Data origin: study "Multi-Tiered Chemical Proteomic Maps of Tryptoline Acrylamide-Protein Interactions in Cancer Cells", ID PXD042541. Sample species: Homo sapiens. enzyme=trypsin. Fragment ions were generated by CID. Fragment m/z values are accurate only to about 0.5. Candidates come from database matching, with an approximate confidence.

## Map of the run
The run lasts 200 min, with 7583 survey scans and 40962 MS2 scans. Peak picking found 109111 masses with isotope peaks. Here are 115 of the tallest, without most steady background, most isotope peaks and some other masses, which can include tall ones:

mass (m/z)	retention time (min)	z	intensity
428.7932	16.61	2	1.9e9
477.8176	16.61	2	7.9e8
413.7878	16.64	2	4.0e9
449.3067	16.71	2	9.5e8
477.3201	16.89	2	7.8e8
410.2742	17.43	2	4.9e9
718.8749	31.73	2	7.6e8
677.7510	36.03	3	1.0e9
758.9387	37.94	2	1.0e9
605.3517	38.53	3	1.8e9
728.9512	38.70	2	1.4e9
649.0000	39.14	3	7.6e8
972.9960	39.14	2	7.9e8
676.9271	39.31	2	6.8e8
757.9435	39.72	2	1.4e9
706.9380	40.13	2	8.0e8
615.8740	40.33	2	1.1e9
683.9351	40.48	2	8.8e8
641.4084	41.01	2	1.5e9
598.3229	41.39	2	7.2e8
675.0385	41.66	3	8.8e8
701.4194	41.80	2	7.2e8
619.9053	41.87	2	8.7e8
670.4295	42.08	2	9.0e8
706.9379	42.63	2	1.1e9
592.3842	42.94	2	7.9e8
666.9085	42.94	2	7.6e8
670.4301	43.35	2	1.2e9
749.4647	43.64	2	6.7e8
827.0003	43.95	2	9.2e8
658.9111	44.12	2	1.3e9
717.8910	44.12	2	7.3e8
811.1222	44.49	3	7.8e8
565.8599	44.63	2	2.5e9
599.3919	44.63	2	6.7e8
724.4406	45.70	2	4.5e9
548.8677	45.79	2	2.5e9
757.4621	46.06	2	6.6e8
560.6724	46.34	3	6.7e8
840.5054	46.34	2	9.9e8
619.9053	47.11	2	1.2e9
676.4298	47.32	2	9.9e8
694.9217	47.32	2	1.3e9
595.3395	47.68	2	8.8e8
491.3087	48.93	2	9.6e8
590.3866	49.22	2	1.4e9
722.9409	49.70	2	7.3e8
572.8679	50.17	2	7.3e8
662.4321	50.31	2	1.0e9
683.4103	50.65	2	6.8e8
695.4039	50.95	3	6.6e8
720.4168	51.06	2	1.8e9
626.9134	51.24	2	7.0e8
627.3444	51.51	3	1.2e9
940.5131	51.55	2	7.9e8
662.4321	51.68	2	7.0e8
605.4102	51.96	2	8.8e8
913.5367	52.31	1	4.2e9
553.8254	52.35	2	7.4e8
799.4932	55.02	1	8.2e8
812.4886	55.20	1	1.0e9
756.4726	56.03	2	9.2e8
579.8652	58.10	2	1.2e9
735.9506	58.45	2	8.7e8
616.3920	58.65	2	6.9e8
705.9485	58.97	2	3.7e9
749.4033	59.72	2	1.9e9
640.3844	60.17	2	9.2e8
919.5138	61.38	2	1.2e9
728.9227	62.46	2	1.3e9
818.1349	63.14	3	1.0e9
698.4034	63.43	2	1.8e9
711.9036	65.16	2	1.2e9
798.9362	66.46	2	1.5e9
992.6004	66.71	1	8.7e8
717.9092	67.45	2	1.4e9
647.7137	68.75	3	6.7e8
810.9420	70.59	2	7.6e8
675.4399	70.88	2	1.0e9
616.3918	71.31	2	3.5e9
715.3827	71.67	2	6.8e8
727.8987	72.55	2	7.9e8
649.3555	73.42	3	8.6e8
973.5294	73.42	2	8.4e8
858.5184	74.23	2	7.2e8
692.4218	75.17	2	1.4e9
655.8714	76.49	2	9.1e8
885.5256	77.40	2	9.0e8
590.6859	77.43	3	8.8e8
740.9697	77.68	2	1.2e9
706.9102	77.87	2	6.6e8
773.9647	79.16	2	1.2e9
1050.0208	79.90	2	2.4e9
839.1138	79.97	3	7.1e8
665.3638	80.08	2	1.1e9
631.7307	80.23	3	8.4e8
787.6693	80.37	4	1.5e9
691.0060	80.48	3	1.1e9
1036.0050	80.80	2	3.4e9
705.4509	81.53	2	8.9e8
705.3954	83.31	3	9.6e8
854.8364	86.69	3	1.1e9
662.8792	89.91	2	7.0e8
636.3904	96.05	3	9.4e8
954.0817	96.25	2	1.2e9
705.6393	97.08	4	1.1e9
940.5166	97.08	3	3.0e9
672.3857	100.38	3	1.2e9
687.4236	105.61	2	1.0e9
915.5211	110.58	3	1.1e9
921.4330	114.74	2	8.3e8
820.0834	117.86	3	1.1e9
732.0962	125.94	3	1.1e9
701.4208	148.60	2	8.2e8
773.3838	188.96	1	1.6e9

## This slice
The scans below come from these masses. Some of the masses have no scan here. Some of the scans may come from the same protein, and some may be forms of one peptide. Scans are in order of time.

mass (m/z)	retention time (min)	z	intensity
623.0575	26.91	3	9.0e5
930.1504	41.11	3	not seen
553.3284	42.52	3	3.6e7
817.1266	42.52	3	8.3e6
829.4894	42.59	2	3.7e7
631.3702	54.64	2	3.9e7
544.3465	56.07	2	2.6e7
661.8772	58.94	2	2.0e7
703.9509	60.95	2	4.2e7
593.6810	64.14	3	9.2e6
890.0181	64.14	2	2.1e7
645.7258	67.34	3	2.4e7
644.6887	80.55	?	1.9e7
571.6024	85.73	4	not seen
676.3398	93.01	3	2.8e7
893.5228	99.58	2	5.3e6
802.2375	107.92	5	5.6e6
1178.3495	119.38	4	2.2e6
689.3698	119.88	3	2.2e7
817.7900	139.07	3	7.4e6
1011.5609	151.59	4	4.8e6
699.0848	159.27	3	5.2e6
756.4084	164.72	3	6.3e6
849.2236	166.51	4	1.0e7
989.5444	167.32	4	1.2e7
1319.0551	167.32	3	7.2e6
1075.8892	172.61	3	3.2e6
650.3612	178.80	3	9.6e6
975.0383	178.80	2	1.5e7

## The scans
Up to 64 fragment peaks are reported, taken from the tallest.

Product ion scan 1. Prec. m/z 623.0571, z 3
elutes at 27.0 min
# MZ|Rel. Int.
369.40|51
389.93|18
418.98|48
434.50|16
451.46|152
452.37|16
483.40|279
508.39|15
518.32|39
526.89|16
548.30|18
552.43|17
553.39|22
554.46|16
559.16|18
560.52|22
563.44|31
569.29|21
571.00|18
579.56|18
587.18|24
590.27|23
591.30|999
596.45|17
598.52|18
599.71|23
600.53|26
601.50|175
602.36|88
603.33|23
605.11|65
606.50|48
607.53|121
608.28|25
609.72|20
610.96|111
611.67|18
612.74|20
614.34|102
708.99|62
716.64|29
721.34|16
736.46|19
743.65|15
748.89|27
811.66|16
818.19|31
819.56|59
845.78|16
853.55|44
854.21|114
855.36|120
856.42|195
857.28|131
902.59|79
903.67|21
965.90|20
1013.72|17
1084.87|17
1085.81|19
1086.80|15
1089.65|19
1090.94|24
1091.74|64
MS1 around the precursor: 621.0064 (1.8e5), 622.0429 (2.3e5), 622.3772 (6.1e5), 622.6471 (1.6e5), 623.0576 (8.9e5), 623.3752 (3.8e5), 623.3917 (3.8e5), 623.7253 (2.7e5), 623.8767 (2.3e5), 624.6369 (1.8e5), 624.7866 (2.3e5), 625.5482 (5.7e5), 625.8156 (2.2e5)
Best match: [TMTpro]-K[TMTpro]VEPGEPAK[TMTpro] (prob. 0.95)
Assignments: 451.46: y1+ +K[TMTpro], 902.59: y6+, 369.40: b1++ +[TMTpro]-K[TMTpro], 418.98: b2++ +V, 483.40: b3++ +E, 560.52: b5++ +PG, 708.99: b8++ +EPA, 601.50: y3-H2O+, 819.56: b2-NH3+, 452.37: y1+ isotope, 602.36: y3-H2O+ isotope, 903.67: y6+ isotope

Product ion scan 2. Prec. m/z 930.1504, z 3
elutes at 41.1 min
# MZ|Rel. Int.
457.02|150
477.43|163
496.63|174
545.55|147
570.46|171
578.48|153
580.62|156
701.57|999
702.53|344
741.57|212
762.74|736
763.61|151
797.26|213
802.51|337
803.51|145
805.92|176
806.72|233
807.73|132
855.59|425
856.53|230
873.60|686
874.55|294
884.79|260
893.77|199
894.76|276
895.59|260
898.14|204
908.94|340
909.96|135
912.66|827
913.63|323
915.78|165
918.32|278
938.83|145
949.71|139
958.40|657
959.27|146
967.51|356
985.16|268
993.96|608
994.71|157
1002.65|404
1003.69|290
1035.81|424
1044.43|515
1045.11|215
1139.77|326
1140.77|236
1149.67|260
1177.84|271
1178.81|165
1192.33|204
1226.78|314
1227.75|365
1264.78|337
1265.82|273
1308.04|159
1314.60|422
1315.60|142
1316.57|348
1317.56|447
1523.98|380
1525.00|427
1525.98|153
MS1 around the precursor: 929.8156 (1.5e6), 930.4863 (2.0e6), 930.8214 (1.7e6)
Best match: [TMTpro]-TATYN[Deamidated]GPPASPSLSHEATPLSQTR (prob. 0.60) or [TMTpro]-TATYNGPPASPSLSHEATPLSQTR with an M+1 precursor (prob. 0.30)
The 1 Da shift has two readings: isotope or deamidation.
Assignments for the leading candidate: 701.57: y6+, 802.51: y7+ +T, 873.60: y8+ +A, 1002.65: y9+ +E, 1139.77: y10+ +H, 570.46: y10++, 1226.78: y11+ +S, 1523.98: y14+ +PSL, 762.74: y14++, 805.92: y15++ +S, 938.83: y18++ +PPA, 1192.33: y23++, 477.43: b2+ +[TMTpro]-TA, 578.48: b3+ +T, 741.57: b4+ +Y, 993.96: b17++, 1044.43: b18++ +T, 1149.67: b20++ +PL, 1308.04: b23++ +SQT, 797.26: y15-H2O++, 949.71: b16-H2O++, 985.16: b17-H2O++, 1035.81: b18-H2O++, 702.53: y6+ isotope, 803.51: y7+ isotope, 874.55: y8+ isotope, 1003.69: y9+ isotope, 1140.77: y10+ isotope, 1525.00: y14+ isotope

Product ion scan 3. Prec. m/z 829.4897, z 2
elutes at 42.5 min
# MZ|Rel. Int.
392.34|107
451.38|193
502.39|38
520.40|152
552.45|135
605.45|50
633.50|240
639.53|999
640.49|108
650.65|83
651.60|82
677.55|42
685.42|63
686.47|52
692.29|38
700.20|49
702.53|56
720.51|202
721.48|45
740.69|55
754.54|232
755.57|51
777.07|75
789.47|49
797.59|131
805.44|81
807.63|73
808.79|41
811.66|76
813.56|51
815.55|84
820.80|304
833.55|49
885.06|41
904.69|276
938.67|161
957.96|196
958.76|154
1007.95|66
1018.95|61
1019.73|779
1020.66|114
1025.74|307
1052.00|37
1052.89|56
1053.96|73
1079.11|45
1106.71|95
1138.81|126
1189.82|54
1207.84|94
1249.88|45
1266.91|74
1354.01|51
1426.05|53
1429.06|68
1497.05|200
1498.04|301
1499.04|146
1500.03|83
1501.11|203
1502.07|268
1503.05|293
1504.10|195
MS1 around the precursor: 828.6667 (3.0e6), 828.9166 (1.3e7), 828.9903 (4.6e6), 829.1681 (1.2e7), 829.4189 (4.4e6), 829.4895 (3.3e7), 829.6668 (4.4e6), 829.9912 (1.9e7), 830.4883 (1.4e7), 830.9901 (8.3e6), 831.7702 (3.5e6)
Best match: [TMTpro]-SQLSLADSTK[TMTpro] (prob. 0.99)
Assignments: 451.38: y1+ +K[TMTpro], 552.45: y2+ +T, 639.53: y3+ +S, 754.54: y4+ +D, 938.67: y6+ +LA, 1025.74: y7+ +S, 1138.81: y8+ +L, 1266.91: y9+ +Q, 392.34: b1+ +[TMTpro]-S, 520.40: b2+ +Q, 633.50: b3+ +L, 720.51: b4+ +S, 833.55: b5+ +L, 904.69: b6+ +A, 1019.73: b7+ +D, 1106.71: b8+ +S, 1207.84: b9+ +T, 807.63: y5-H2O+, 1249.88: y9-NH3+, 502.39: b2-H2O+, 702.53: b4-H2O+, 815.55: b5-H2O+, 1189.82: b9-H2O+, 605.45: a3+, 820.80: parent-H2O++, 640.49: y3+ isotope, 721.48: b4+ isotope, 755.57: y4+ isotope, 808.79: y5-H2O+ isotope, 1020.66: b7+ isotope

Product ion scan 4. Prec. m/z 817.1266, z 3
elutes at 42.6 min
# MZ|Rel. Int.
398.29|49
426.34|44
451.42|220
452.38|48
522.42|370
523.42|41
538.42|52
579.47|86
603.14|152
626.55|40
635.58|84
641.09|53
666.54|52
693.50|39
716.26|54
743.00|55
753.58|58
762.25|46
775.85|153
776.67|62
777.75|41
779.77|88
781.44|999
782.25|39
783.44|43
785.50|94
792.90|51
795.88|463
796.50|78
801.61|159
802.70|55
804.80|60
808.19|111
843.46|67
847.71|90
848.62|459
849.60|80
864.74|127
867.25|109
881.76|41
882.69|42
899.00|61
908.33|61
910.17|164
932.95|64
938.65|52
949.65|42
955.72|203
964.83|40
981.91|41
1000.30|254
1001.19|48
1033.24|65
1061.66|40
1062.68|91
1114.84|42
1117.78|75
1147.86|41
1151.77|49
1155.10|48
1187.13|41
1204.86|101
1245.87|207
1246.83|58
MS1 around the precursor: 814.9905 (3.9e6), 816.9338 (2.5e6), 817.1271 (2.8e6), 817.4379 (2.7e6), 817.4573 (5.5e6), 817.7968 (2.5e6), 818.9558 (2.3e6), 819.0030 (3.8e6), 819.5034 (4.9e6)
Best match: [TMTpro]-AQASSVPTAQPQAEGSLAK[TMTpro] (prob. 0.90)
Assignments: 451.42: y1+ +K[TMTpro], 522.42: y2+ +A, 635.58: y3+ +L, 779.77: y5+ +GS, 1204.86: y9+, 603.14: y9++, 801.61: y13++, 848.62: b6+, 1117.78: b9+ +PTA, 1245.87: b10+ +Q, 864.74: b15++, 1000.30: b18++ +SLA, 955.72: b17-H2O++, 452.38: y1+ isotope, 523.42: y2+ isotope, 849.60: b6+ isotope, 1246.83: b10+ isotope

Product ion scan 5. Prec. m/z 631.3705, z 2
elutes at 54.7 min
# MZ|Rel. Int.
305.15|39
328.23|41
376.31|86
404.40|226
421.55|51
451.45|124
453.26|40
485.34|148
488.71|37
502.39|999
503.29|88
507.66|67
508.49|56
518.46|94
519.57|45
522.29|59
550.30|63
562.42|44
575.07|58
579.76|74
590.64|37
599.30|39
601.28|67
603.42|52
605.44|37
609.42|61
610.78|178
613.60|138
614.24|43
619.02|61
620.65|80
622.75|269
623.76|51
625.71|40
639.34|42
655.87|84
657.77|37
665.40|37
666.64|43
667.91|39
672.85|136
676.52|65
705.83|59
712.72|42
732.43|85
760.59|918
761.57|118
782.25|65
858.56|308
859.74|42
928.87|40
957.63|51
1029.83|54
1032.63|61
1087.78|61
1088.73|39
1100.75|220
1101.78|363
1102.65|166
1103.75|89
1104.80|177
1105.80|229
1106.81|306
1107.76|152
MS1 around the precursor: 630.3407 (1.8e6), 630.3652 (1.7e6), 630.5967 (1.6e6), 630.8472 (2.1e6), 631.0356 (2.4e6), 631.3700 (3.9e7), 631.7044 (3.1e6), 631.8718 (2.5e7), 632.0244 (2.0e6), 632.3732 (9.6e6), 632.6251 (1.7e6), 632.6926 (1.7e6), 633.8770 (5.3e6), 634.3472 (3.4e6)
Best match: [TMTpro]-VNLEPMVR (prob. 0.85)
Assignments: 502.39: y4+, 858.56: y7+ +NLE, 404.40: b1+ +[TMTpro]-V, 518.46: b2+ +N, 760.59: b4+ +LE, 1087.78: b7+ +PMV, 485.34: y4-NH3+, 613.60: b3-H2O+, 376.31: a1+, 603.42: a3+, 622.75: parent-H2O++, 503.29: y4+ isotope, 761.57: b4+ isotope, 859.74: y7+ isotope, 1088.73: b7+ isotope

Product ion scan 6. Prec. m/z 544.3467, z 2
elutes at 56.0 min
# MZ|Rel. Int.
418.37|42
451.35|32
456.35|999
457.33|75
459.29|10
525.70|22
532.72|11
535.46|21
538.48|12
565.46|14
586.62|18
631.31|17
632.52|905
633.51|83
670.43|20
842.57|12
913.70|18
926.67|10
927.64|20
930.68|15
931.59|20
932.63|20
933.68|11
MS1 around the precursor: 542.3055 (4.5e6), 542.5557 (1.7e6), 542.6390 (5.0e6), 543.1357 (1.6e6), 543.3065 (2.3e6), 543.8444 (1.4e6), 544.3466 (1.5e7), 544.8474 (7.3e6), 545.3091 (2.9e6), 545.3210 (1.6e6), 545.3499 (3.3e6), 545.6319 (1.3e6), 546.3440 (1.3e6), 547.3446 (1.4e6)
Best match: [TMTpro]-IVDPLAR (prob. 0.90)
Assignments: 456.35: y4+, 418.37: b1+ +[TMTpro]-I, 632.52: b3+ +VD, 842.57: b5+ +PL, 535.46: parent-H2O++, 457.33: y4+ isotope, 633.51: b3+ isotope

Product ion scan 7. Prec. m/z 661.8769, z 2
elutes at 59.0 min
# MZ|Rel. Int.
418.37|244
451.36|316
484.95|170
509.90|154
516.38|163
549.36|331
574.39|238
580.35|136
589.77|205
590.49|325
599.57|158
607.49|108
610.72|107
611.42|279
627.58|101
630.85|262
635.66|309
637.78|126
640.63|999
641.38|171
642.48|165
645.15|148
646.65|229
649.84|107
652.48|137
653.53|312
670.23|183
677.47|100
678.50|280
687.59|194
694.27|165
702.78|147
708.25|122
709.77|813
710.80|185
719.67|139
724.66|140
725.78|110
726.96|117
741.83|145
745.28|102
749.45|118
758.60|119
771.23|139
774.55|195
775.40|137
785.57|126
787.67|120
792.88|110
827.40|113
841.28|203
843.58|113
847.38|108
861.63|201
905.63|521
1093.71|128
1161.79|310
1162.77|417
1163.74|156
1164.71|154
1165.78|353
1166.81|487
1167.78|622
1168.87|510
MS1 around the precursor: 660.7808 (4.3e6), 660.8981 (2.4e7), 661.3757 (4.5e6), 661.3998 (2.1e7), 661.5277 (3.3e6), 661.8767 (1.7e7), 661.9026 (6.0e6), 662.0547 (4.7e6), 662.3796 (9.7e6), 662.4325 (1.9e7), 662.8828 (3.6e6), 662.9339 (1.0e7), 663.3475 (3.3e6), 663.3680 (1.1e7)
Best match: [TMTpro]-LGVAESWTR (prob. 0.95)
Assignments: 549.36: y4+, 678.50: y5+ +E, 749.45: y6+ +A, 905.63: y8+ +GV, 418.37: b1+ +[TMTpro]-L, 574.39: b3+ +GV, 774.55: b5+ +AE, 861.63: b6+ +S, 627.58: b4-H2O+, 843.58: b6-H2O+

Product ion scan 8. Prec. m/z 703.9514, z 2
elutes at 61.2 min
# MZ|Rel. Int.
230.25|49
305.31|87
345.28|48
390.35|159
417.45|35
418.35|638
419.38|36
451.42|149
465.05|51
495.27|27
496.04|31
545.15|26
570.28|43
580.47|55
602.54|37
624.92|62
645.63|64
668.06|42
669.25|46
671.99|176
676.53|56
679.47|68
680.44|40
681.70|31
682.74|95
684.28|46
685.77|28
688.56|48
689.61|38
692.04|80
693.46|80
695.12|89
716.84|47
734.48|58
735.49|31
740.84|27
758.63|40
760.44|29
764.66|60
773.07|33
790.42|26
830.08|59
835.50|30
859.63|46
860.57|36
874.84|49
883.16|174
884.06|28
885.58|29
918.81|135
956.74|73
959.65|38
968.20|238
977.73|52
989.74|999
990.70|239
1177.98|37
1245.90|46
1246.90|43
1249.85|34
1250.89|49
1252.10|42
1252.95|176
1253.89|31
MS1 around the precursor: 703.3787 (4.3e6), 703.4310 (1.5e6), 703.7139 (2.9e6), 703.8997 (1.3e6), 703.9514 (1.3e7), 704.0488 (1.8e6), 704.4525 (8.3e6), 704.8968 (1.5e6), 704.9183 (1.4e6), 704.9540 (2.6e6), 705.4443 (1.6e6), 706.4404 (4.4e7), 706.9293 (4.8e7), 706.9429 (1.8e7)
Best match: [TMTpro]-LDNLVPK[TMTpro] (prob. 0.25) or [TMTpro]-IPQALEK[TMTpro] (prob. 0.25)
More than one sequence is compatible with the scan.
Assignments for the leading candidate: 451.42: y1+ +K[TMTpro], 989.74: y6+, 418.35: b1+ +[TMTpro]-L, 859.63: b5+, 956.74: b6+ +P, 390.35: a1+, 695.12: parent-H2O++, 419.38: b1+ isotope, 990.70: y6+ isotope

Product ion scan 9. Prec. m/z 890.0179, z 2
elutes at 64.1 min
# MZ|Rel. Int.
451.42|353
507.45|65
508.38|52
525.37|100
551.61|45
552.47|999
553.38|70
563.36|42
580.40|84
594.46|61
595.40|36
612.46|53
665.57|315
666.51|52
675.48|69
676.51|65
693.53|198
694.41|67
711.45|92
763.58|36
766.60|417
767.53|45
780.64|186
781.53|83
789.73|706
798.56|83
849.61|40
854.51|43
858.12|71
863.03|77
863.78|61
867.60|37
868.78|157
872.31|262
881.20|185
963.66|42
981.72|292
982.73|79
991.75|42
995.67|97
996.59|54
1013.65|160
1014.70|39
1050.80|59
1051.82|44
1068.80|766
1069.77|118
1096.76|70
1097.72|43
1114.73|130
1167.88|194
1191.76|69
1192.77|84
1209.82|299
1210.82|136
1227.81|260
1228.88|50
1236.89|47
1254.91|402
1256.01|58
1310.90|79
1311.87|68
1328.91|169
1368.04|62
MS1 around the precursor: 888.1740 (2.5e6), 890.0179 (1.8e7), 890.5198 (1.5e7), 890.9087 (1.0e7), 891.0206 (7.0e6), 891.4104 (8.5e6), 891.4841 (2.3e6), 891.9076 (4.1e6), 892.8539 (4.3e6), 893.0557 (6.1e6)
Best match: NSPLLSVSSQTITK[TMTpro] (prob. 0.99)
Assignments: 451.42: y1+ +K[TMTpro], 552.47: y2+ +T, 665.57: y3+ +I, 766.60: y4+ +T, 981.72: y6+ +SQ, 1068.80: y7+ +S, 1167.88: y8+ +V, 1254.91: y9+ +S, 1368.04: y10+ +L, 789.73: y12++ +PL, 525.37: b5+, 612.46: b6+ +S, 711.45: b7+ +V, 798.56: b8+ +S, 1013.65: b10+ +SQ, 1114.73: b11+ +T, 1227.81: b12+ +I, 1328.91: b13+ +T, 963.66: y6-H2O+, 1050.80: y7-H2O+, 1236.89: y9-H2O+, 507.45: b5-H2O+, 594.46: b6-H2O+, 693.53: b7-H2O+, 867.60: b9-H2O+, 995.67: b10-H2O+, 1096.76: b11-H2O+, 1209.82: b12-H2O+, 1310.90: b13-H2O+, 780.64: b8-H2O+ or y12-H2O++, 881.20: parent-H2O++, 553.38: y2+ isotope, 666.51: y3+ isotope, 767.53: y4+ isotope, 982.73: y6+ isotope, 1014.70: b10+ isotope, 1051.82: y7-H2O+ isotope, 1069.77: y7+ isotope, 1210.82: b12-H2O+ isotope, 1228.88: b12+ isotope, 1256.01: y9+ isotope

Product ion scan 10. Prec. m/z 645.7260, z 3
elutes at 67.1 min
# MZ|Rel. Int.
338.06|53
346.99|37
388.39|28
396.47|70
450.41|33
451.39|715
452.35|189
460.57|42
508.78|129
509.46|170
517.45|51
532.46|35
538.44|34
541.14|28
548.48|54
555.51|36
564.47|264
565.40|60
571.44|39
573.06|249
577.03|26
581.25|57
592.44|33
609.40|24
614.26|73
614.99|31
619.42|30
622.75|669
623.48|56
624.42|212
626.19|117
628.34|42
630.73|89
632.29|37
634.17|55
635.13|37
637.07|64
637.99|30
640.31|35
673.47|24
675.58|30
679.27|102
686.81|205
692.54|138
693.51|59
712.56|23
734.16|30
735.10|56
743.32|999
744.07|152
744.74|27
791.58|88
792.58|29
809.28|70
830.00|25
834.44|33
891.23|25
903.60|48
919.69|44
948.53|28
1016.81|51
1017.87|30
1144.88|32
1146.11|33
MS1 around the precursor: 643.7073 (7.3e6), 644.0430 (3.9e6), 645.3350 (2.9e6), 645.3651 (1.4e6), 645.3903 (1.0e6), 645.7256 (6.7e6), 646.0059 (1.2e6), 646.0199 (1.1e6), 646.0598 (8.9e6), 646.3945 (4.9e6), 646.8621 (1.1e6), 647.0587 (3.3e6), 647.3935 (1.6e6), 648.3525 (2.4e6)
Best match: [TMTpro]-QVENQLQVQLK[TMTpro] (prob. 0.99)
Assignments: 451.39: y1+ +K[TMTpro], 564.47: y2+ +L, 692.54: y3+ +Q, 791.58: y4+ +V, 919.69: y5+ +Q, 460.57: y5++, 532.46: b2+ +[TMTpro]-QV, 903.60: b5+ +ENQ, 508.78: b6++ +L, 573.06: b7++ +Q, 622.75: b8++ +V, 686.81: b9++ +Q, 743.32: b10++ +L, 565.40: y2+ isotope, 693.51: y3+ isotope, 792.58: y4+ isotope

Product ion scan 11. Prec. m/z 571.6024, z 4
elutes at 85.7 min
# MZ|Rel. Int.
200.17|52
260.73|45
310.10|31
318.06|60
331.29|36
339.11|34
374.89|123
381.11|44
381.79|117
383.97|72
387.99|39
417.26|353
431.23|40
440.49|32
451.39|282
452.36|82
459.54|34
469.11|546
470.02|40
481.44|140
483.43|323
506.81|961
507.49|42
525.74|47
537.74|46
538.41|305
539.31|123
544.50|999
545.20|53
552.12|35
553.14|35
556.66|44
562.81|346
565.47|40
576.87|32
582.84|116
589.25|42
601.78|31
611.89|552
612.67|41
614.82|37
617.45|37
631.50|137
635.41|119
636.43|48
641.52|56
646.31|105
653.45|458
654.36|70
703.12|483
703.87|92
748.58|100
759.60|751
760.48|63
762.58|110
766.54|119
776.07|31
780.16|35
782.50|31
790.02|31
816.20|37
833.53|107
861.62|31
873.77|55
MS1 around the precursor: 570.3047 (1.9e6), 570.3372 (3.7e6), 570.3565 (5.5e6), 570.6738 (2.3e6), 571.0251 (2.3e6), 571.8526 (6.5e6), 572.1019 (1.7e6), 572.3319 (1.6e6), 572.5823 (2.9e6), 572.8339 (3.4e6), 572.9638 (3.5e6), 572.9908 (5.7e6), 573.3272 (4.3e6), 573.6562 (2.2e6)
Best match: [TMTpro]-DIK[TMTpro]PDNLLLDSK[TMTpro] (prob. 0.99)
Assignments: 451.39: y1+ +K[TMTpro], 538.41: y2+ +S, 653.45: y3+ +D, 766.54: y4+ +L, 483.43: b3++ +[TMTpro]-DIK[TMTpro], 646.31: b6++ +PDN, 703.12: b7++ +L, 759.60: b8++ +L, 816.20: b9++ +L, 873.77: b10++ +D, 635.41: y3-H2O+, 748.58: y4-H2O+, 861.62: y5-H2O+, 452.36: y1+ isotope, 539.31: y2+ isotope, 654.36: y3+ isotope

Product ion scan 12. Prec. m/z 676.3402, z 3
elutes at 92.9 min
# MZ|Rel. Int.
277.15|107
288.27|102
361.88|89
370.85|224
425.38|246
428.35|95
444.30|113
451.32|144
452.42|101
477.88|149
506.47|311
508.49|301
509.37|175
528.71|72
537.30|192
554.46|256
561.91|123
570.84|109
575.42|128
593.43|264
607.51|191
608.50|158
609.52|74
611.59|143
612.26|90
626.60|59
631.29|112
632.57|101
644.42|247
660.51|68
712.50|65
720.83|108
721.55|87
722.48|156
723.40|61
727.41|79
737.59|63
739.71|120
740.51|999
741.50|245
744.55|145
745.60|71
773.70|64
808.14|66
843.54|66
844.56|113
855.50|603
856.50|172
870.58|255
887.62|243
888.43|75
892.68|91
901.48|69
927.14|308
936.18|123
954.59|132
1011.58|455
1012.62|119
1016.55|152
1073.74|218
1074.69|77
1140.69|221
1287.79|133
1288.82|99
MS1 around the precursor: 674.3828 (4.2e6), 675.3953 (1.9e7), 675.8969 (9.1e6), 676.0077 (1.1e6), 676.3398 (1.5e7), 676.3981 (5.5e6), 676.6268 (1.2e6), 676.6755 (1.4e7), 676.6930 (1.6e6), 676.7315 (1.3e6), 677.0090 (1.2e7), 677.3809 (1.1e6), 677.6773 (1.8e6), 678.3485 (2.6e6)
Best match: [TMTpro]-SNSFFEGVDWEHIR (prob. 0.99)
Assignments: 288.27: y2+ +IR, 425.38: y3+ +H, 554.46: y4+ +E, 855.50: y6+ +DW, 428.35: y6++, 954.59: y7+ +V, 477.88: y7++, 1011.58: y8+ +G, 1140.69: y9+ +E, 570.84: y9++, 593.43: b3+ +[TMTpro]-SNS, 887.62: b5+ +FF, 1016.55: b6+ +E, 1073.74: b7+ +G, 737.59: b10++ +VDW, 927.14: b13++ +EHI, 561.91: y9-H2O++, 575.42: b3-H2O+, 712.50: a4+, 370.85: y5++ or b4++, 506.47: y8++ or b2+, 537.30: b7++ or y4-NH3+, 644.42: y10++ or b9++, 722.48: b4-H2O+ or y5-H2O+, 740.51: y5+ or b4+, 870.58: b12++ or b5-NH3+, 1287.79: y10+ or b9+, 856.50: y6+ isotope, 888.43: b5+ isotope, 1012.62: y8+ isotope, 1074.69: b7+ isotope

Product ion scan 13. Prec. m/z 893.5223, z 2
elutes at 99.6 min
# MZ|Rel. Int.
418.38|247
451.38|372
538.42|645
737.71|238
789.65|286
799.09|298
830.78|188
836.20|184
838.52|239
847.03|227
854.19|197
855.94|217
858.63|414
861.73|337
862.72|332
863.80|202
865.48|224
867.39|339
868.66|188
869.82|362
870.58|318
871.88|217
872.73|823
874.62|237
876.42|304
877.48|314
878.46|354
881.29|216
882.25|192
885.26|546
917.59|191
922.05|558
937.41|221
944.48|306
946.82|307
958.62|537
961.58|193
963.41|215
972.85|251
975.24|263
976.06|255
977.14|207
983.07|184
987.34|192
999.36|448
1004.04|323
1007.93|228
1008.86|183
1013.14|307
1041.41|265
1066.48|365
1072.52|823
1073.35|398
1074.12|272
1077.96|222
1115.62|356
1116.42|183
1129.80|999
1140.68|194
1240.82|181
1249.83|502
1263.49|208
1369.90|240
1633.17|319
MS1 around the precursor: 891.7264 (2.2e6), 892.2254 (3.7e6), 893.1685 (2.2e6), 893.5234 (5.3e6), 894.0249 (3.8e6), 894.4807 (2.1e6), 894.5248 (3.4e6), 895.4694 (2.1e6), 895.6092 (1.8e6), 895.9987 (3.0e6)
Best match: [TMTpro]-IELQMTLDSK[TMTpro] (prob. 0.65)
Assignments: 451.38: y1+ +K[TMTpro], 538.42: y2+ +S, 867.39: y5+ +TLD, 418.38: b1+ +[TMTpro]-I, 1115.62: b7-H2O+, 1116.42: b7-H2O+ isotope

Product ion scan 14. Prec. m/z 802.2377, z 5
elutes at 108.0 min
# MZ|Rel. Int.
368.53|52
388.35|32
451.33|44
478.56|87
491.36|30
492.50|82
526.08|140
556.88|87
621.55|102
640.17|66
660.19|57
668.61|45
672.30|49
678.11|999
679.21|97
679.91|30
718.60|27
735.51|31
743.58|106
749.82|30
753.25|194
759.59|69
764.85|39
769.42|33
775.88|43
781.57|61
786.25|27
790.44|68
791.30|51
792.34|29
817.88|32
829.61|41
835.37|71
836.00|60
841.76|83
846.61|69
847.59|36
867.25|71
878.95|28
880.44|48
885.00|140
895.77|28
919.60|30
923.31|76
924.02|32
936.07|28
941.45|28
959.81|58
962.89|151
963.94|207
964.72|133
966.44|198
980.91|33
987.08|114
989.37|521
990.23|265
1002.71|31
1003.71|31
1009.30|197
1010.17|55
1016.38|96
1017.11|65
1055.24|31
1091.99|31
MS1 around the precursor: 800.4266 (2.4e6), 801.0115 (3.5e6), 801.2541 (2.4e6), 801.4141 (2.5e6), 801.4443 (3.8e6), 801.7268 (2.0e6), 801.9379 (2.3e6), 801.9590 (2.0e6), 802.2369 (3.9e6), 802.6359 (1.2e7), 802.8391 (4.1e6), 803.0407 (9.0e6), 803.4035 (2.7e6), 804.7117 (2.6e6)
Best match: [TMTpro]-WINAGHEEDELK[TMTpro]PFVEPELDISDQK[TMTpro]R (prob. 0.99)
Assignments: 735.51: y3+ +QK[TMTpro]R, 526.08: y6++ +ISD, 989.37: y14++, 841.76: y16+++ +LK[TMTpro], 1009.30: y20+++, 491.36: b1+ +[TMTpro]-W, 846.61: b5+, 492.50: b6++ +H, 556.88: b7++ +E, 743.58: b10++ +EDE, 1016.38: b12++ +LK[TMTpro], 966.44: b6-NH3+, 621.55: b8++ or y13-H2O+++, 753.25: y10++ or b14-H2O+++, 847.59: b5+ isotope

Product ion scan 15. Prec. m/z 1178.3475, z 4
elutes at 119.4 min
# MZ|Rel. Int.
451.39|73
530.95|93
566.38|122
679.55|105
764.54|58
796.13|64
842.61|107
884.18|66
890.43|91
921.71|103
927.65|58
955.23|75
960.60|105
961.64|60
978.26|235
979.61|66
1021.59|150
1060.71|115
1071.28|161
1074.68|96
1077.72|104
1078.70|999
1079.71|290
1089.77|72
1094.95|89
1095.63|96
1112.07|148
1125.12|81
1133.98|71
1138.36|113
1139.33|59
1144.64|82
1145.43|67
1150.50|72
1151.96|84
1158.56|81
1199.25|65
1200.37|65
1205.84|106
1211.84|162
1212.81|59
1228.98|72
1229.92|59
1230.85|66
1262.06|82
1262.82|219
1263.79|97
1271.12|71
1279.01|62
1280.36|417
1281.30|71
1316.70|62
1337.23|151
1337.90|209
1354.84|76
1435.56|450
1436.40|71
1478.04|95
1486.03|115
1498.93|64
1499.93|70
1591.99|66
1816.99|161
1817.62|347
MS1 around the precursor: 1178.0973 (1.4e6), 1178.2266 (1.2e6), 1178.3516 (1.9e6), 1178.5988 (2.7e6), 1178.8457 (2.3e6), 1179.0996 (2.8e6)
Best match: [TMTpro]-TPQNFSVPSPGPLNTPVNPSSVM[Oxidation]SPAGSSQAEEQQYLDK[TMTpro] (prob. 0.90)
Assignments: 451.39: y1+ +K[TMTpro], 566.38: y2+ +D, 679.55: y3+ +L, 842.61: y4+ +Y, 978.26: y15++, 1021.59: y16++ +S, 1144.64: y18++ +VM[Oxidation], 1280.36: y21++ +PSS, 1337.23: y22++ +N, 1435.56: y24++ +PV, 1486.03: y25++ +T, 1816.99: y32++, 979.61: b6+, 1078.70: b7+ +V, 1262.82: b9+ +PS, 921.71: b15++, 1125.12: b19++, 1262.06: b22++ +SSV, 1271.12: y21-H2O++, 1060.71: b7-H2O+, 1079.71: b7+ isotope, 1263.79: b9+ isotope

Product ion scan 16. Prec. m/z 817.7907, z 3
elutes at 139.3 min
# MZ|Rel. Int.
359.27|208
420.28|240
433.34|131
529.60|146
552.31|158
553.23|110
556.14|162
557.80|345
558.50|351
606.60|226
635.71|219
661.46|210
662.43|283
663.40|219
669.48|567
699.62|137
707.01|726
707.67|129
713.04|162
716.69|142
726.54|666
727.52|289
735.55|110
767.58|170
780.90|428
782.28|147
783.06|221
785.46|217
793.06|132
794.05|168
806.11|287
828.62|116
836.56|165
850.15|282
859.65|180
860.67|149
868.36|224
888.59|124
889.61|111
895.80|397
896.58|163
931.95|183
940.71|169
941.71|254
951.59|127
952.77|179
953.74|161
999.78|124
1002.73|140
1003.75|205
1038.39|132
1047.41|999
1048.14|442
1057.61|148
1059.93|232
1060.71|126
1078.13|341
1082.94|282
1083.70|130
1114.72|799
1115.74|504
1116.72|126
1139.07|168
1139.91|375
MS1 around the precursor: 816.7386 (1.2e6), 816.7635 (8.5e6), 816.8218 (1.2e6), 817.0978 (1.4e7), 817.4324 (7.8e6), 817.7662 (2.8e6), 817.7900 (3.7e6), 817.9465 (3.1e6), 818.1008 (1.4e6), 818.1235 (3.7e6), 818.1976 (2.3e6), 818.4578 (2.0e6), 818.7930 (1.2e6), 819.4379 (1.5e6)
Best match: [TMTpro]-AILLLQTAEDQDTYNVAIR (prob. 0.90)
Assignments: 359.27: y3+ +AIR, 735.55: y6+ +YNV, 836.56: y7+ +T, 951.59: y8+ +D, 662.43: y11++ +EDQ, 828.62: b5+, 1057.61: b7+ +QT, 940.71: b14++, 1047.41: b16++ +NV, 1139.07: b18++ +AI, 850.15: b13-H2O++

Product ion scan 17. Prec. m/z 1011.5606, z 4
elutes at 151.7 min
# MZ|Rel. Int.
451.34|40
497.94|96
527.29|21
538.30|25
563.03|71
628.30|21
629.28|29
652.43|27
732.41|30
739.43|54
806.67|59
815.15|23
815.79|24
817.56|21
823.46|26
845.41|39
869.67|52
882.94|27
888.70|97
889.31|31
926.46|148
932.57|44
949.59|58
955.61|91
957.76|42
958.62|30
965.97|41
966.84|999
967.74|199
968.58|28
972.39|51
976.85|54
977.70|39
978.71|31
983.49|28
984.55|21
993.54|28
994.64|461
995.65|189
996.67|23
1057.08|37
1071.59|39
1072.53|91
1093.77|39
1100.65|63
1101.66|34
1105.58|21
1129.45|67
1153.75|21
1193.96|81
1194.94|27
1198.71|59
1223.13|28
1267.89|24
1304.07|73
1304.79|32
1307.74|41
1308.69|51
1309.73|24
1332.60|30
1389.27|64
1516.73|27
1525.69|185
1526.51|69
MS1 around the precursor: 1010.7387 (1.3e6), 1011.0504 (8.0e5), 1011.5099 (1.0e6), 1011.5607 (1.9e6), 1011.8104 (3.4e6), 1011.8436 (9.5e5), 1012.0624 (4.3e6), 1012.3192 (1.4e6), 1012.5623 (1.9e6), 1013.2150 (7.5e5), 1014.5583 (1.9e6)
Best match: [TMTpro]-NPLLDLTALEDK[TMTpro]PLDEGYGISSVPSASNSK[TMTpro] (prob. 0.99)
Assignments: 451.34: y1+ +K[TMTpro], 538.30: y2+ +S, 652.43: y3+ +N, 739.43: y4+ +S, 994.64: y7+ +PSA, 497.94: y7++, 1093.77: y8+ +V, 629.28: b3+ +[TMTpro]-NPL, 966.84: b12++, 1193.96: b16++, 1525.69: b23++, 995.65: y7+ isotope

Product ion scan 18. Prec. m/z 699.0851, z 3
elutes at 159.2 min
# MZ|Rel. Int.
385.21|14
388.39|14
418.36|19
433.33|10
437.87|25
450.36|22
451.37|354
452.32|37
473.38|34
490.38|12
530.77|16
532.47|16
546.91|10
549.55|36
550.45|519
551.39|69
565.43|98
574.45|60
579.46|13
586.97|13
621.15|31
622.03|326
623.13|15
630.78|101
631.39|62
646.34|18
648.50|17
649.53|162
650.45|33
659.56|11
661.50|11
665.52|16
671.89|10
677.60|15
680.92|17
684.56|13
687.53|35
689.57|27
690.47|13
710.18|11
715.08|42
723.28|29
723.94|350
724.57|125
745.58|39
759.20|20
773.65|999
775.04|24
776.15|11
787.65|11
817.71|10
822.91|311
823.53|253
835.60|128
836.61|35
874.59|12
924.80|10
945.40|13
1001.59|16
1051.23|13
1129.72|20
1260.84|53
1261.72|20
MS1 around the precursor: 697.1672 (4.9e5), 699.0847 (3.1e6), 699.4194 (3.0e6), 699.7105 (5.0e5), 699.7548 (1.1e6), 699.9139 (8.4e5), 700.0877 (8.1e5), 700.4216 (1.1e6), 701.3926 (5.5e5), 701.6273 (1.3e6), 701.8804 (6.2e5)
Best match: [TMTpro]-DILVEADSLWVVK[TMTpro] (prob. 0.99)
Assignments: 451.37: y1+ +K[TMTpro], 550.45: y2+ +V, 649.53: y3+ +V, 835.60: y4+ +W, 745.58: b4+, 437.87: b5++ +E, 473.38: b6++ +A, 574.45: b8++ +DS, 1260.84: b9+ +L, 630.78: b9++, 723.94: b10++ +W, 773.65: b11++ +V, 822.91: b12++ +V, 1129.72: b8-H2O+, 565.43: b8-H2O++, 622.03: b9-H2O++, 715.08: b10-H2O++, 452.32: y1+ isotope, 551.39: y2+ isotope, 650.45: y3+ isotope, 836.61: y4+ isotope, 1261.72: b9+ isotope

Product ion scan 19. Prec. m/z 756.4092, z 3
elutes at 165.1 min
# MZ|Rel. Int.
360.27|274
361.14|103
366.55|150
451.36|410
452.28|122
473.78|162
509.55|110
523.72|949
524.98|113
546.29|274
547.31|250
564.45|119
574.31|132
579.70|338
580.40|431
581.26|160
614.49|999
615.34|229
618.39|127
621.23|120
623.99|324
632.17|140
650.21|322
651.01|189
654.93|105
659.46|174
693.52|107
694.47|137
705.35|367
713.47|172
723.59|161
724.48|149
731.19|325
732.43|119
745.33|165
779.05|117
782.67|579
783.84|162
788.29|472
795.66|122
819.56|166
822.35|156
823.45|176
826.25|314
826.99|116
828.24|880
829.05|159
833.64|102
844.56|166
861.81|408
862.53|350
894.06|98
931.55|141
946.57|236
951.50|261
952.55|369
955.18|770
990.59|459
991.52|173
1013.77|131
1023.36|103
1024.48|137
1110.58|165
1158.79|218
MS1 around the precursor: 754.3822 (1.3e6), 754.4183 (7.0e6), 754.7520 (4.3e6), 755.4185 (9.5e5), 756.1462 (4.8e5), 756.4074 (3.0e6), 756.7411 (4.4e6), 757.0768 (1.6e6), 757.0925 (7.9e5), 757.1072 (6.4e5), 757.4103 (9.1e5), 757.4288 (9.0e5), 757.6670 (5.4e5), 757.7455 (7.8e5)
Best match: [TMTpro]-DLVVSQVISAEEFWANR (prob. 0.90)
Assignments: 360.27: y3+ +ANR, 546.29: y4+ +W, 693.52: y5+ +F, 822.35: y6+ +E, 951.50: y7+ +E, 946.57: b6+, 1158.79: b8+ +VI, 579.70: b8++, 723.59: b11++ +SAE, 788.29: b12++ +E, 861.81: b13++ +F, 713.47: b4-H2O+, 650.21: b10-H2O++, 779.05: b12-H2O++, 614.49: b9-H2O++ or b3-H2O+

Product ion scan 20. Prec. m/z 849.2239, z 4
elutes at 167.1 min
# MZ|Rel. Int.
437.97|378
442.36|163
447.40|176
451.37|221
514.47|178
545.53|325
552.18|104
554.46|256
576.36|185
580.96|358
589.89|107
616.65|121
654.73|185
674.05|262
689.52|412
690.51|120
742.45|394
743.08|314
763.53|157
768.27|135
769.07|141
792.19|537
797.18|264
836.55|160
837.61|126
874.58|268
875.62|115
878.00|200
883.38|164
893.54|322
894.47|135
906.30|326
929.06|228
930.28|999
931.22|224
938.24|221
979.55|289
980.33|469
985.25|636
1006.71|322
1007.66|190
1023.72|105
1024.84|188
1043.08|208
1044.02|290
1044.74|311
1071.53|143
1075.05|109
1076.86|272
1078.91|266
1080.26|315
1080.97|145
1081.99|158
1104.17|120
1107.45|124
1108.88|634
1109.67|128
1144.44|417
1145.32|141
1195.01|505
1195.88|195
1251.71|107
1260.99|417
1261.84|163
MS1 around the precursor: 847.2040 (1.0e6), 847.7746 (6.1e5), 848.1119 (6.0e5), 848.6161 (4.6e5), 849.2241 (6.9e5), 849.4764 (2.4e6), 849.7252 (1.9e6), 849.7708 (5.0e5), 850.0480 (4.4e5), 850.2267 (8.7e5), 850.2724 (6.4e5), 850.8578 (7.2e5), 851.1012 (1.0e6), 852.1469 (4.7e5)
Best match: [TMTpro]-AAELFGLTAEEVYLVHDELDK[TMTpro]PLGR (prob. 0.99)
Assignments: 442.36: y4+, 874.58: y5+ +K[TMTpro], 437.97: y5++, 552.18: y7++ +LD, 616.65: y8++ +E, 674.05: y9++ +D, 742.45: y10++ +H, 792.19: y11++ +V, 930.28: y13++ +YL, 979.55: y14++ +V, 1044.02: y15++ +E, 1108.88: y16++ +E, 1144.44: y17++ +A, 1195.01: y18++ +T, 447.40: b2+ +[TMTpro]-AA, 576.36: b3+ +E, 689.52: b4+ +L, 836.55: b5+ +F, 893.54: b6+ +G, 1006.71: b7+ +L, 906.30: b14++, 1024.84: b16++ +VH, 1081.99: b17++ +D, 1260.99: b20++ +ELD, 985.25: b21+++ +K[TMTpro], 690.51: b4+ isotope, 875.62: y5+ isotope, 894.47: b6+ isotope, 1007.66: b7+ isotope

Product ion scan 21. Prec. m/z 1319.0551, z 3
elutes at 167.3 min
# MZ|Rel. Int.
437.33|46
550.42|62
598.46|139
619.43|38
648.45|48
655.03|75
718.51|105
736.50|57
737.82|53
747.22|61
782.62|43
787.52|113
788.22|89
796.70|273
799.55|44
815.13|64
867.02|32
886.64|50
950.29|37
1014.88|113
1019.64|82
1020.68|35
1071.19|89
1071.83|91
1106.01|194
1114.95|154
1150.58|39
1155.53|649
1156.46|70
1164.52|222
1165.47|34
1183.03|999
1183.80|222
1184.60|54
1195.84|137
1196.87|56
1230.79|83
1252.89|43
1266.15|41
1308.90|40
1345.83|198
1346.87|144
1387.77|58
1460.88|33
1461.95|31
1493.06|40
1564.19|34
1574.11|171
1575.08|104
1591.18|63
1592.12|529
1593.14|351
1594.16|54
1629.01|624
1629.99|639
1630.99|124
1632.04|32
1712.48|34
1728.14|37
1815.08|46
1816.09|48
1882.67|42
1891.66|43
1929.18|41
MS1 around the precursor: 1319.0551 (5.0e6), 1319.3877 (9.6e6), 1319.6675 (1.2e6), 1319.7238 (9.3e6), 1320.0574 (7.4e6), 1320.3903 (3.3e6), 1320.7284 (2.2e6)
Best match: [TMTpro]-LDDK[TMTpro]DLPSVPPLELSVPADYPAQSPLWIDR (prob. 0.99)
Assignments: 799.55: y6+, 886.64: y7+ +S, 1345.83: y11+, 1460.88: y12+ +D, 1629.01: y14+ +PA, 815.13: y14++, 1728.14: y15+ +V, 1815.08: y16+ +S, 1183.03: y21++, 648.45: b3+ +[TMTpro]-LDD, 1195.84: b5+ +K[TMTpro]D, 598.46: b5++, 1308.90: b6+ +L, 655.03: b6++, 1493.06: b8+ +PS, 747.22: b8++, 1592.12: b9+ +V, 796.70: b9++, 950.29: b12++ +PPL, 1071.19: b14++ +EL, 1114.95: b15++ +S, 1164.52: b16++ +V, 782.62: y6-NH3+, 1574.11: b9-H2O+, 1106.01: b15-H2O++, 1155.53: b16-H2O++, 1564.19: a9+, 1014.88: b13++ or y8+, 1196.87: b5+ isotope, 1346.87: y11+ isotope, 1461.95: y12+ isotope, 1593.14: b9+ isotope, 1629.99: y14+ isotope, 1816.09: y16+ isotope

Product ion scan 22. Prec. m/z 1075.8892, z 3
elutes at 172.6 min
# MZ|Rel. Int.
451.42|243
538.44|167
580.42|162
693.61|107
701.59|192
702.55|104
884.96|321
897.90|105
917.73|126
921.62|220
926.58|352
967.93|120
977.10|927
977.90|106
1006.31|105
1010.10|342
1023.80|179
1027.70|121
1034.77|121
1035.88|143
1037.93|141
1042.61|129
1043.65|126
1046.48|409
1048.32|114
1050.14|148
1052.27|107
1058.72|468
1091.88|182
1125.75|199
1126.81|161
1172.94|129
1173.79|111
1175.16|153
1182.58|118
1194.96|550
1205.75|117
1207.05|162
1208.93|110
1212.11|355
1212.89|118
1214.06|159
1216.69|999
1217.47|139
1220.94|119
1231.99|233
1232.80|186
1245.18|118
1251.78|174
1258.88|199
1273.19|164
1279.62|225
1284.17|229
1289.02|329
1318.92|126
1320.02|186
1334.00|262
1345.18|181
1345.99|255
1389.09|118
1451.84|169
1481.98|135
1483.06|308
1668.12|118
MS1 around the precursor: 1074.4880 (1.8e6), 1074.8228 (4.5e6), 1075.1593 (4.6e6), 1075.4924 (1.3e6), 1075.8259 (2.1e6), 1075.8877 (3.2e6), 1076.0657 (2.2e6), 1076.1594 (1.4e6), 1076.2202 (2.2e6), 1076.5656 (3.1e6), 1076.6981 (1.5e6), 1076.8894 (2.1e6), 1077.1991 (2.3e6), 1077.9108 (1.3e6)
Best match: [TMTpro]-MYEHLFPELVDDFQDYDLISK[TMTpro] (prob. 0.90)
Assignments: 451.42: y1+ +K[TMTpro], 538.44: y2+ +S, 1042.61: y6+, 1125.75: b6+, 897.90: b12++, 1231.99: b17++, 1126.81: b6+ isotope

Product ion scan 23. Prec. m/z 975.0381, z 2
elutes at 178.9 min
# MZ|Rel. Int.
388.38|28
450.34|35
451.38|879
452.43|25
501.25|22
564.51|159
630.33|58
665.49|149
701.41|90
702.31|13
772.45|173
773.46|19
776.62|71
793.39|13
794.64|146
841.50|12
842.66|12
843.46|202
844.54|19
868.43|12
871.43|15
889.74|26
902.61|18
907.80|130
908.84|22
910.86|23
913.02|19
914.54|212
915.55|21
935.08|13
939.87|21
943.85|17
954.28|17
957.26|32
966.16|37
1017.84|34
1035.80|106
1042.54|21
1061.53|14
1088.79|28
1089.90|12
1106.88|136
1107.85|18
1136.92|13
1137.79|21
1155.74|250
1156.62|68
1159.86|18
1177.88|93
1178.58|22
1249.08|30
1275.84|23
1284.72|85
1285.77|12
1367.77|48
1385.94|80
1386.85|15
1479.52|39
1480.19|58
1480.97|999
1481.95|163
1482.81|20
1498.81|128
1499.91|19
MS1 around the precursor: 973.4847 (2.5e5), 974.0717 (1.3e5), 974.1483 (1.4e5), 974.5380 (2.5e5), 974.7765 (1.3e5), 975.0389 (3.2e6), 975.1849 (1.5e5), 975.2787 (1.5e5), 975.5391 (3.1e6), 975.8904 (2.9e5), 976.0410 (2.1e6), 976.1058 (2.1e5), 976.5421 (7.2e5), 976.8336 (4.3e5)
Best match: [Acetyl]-MEVVEAAAAQLETLK[TMTpro] (prob. 0.99)
Assignments: 451.38: y1+ +K[TMTpro], 564.51: y2+ +L, 665.49: y3+ +T, 794.64: y4+ +E, 907.80: y5+ +L, 1035.80: y6+ +Q, 1106.88: y7+ +A, 1177.88: y8+ +A, 501.25: b4+, 630.33: b5+ +E, 701.41: b6+ +A, 772.45: b7+ +A, 843.46: b8+ +A, 914.54: b9+ +A, 1042.54: b10+ +Q, 1155.74: b11+ +L, 1284.72: b12+ +E, 1385.94: b13+ +T, 1498.81: b14+ +L, 776.62: y4-H2O+, 889.74: y5-H2O+, 1017.84: y6-H2O+, 1088.79: y7-H2O+, 1137.79: b11-H2O+, 1367.77: b13-H2O+, 1480.97: b14-H2O+, 966.16: parent-H2O++, 452.43: y1+ isotope, 702.31: b6+ isotope, 773.46: b7+ isotope, 844.54: b8+ isotope, 908.84: y5+ isotope, 915.55: b9+ isotope, 1089.90: y7-H2O+ isotope, 1107.85: y7+ isotope, 1156.62: b11+ isotope, 1285.77: b12+ isotope, 1386.85: b13+ isotope, 1481.95: b14-H2O+ isotope, 1499.91: b14+ isotope

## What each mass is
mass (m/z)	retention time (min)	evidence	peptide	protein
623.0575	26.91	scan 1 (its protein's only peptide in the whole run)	[TMTpro]-K[TMTpro]VEPGEPAK[TMTpro]	C1orf52 (rests on one peptide)
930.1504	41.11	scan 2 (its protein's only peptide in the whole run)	[TMTpro]-TATYN[Deamidated]GPPASPSLSHEATPLSQTR (uncertain)	MARK3 (rests on one peptide)
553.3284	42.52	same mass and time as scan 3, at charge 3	[TMTpro]-SQLSLADSTK[TMTpro]	CCDC71L
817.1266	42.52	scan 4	[TMTpro]-AQASSVPTAQPQAEGSLAK[TMTpro]	Immunoglobulin delta heavy chain (P0DOX3) (or a close relative)
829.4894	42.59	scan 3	[TMTpro]-SQLSLADSTK[TMTpro]	CCDC71L
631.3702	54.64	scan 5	[TMTpro]-VNLEPMVR	CCDC71L
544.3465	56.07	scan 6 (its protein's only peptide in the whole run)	[TMTpro]-IVDPLAR	RHBDF2 (rests on one peptide)
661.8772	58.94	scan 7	[TMTpro]-LGVAESWTR	PTRH1
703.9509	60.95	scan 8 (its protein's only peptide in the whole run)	[TMTpro]-LDNLVPK[TMTpro] (only a guess)	ENAM, if the peptide is right (rests on one peptide)
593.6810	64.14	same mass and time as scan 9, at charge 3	NSPLLSVSSQTITK[TMTpro]	RNF214
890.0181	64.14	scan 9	NSPLLSVSSQTITK[TMTpro]	RNF214
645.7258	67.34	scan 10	[TMTpro]-QVENQLQVQLK[TMTpro]	RNF214
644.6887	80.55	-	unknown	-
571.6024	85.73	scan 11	[TMTpro]-DIK[TMTpro]PDNLLLDSK[TMTpro]	STK38
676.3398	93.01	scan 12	[TMTpro]-SNSFFEGVDWEHIR	STK38
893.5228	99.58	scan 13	[TMTpro]-IELQMTLDSK[TMTpro] (uncertain)	ROCK2, if the peptide is right
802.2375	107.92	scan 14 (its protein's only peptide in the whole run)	[TMTpro]-WINAGHEEDELK[TMTpro]PFVEPELDISDQK[TMTpro]R	MARK3 (rests on one peptide)
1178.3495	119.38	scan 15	[TMTpro]-TPQNFSVPSPGPLNTPVNPSSVM[Oxidation]SPAGSSQAEEQQYLDK[TMTpro]	MED15
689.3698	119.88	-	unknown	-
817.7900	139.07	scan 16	[TMTpro]-AILLLQTAEDQDTYNVAIR	SKIC3
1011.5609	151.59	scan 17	[TMTpro]-NPLLDLTALEDK[TMTpro]PLDEGYGISSVPSASNSK[TMTpro]	GTF2H1
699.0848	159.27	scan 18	[TMTpro]-DILVEADSLWVVK[TMTpro]	STK38
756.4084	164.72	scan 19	[TMTpro]-DLVVSQVISAEEFWANR	GTF2H1
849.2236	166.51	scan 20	[TMTpro]-AAELFGLTAEEVYLVHDELDK[TMTpro]PLGR	PTRH1
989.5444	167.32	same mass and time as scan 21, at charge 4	[TMTpro]-LDDK[TMTpro]DLPSVPPLELSVPADYPAQSPLWIDR	MED15
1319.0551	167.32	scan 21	[TMTpro]-LDDK[TMTpro]DLPSVPPLELSVPADYPAQSPLWIDR	MED15
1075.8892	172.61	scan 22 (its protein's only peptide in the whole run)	[TMTpro]-MYEHLFPELVDDFQDYDLISK[TMTpro]	AGTPBP1 (rests on one peptide)
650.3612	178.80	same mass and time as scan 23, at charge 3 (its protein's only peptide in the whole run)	[Acetyl]-MEVVEAAAAQLETLK[TMTpro]	NAF1 (rests on one peptide)
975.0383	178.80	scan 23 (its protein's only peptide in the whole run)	[Acetyl]-MEVVEAAAAQLETLK[TMTpro]	NAF1 (rests on one peptide)

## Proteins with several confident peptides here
- Scans 2 and 14: 2 peptides of MAP/microtubule affinity-regulating kinase 3 (MARK3, P27448). These scans cover residues 306-331 and 574-597 of its 753 residues.
- Scans 3 and 5: 2 peptides of Coiled-coil domain-containing protein 71L (CCDC71L, Q8N9Z2). These scans cover residues 45-54 and 219-226 of its 235 residues.
- Scans 7 and 20: 2 peptides of Peptidyl-tRNA hydrolase (PTRH1, Q86Y79). These scans cover residues 60-68 and 105-129 of its 214 residues.
- Scans 9 and 10: 2 peptides of RING finger protein 214 (RNF214, Q8ND24). These scans cover residues 46-59 and 249-259 of its 703 residues.
- Scans 11, 12 and 18: 3 peptides of Serine/threonine-protein kinase 38 (STK38, Q15208). These scans cover residues 139-151, 212-223 and 378-391 of its 465 residues.
- Scans 15 and 21: 2 peptides of Mediator of RNA polymerase II transcription subunit 15 (MED15, Q96RN5). These scans cover residues 497-535 and 710-739 of its 788 residues.
- Scans 17 and 19: 2 peptides of General transcription factor IIH subunit 1 (GTF2H1, P32780). These scans cover residues 130-146 and 264-293 of its 548 residues.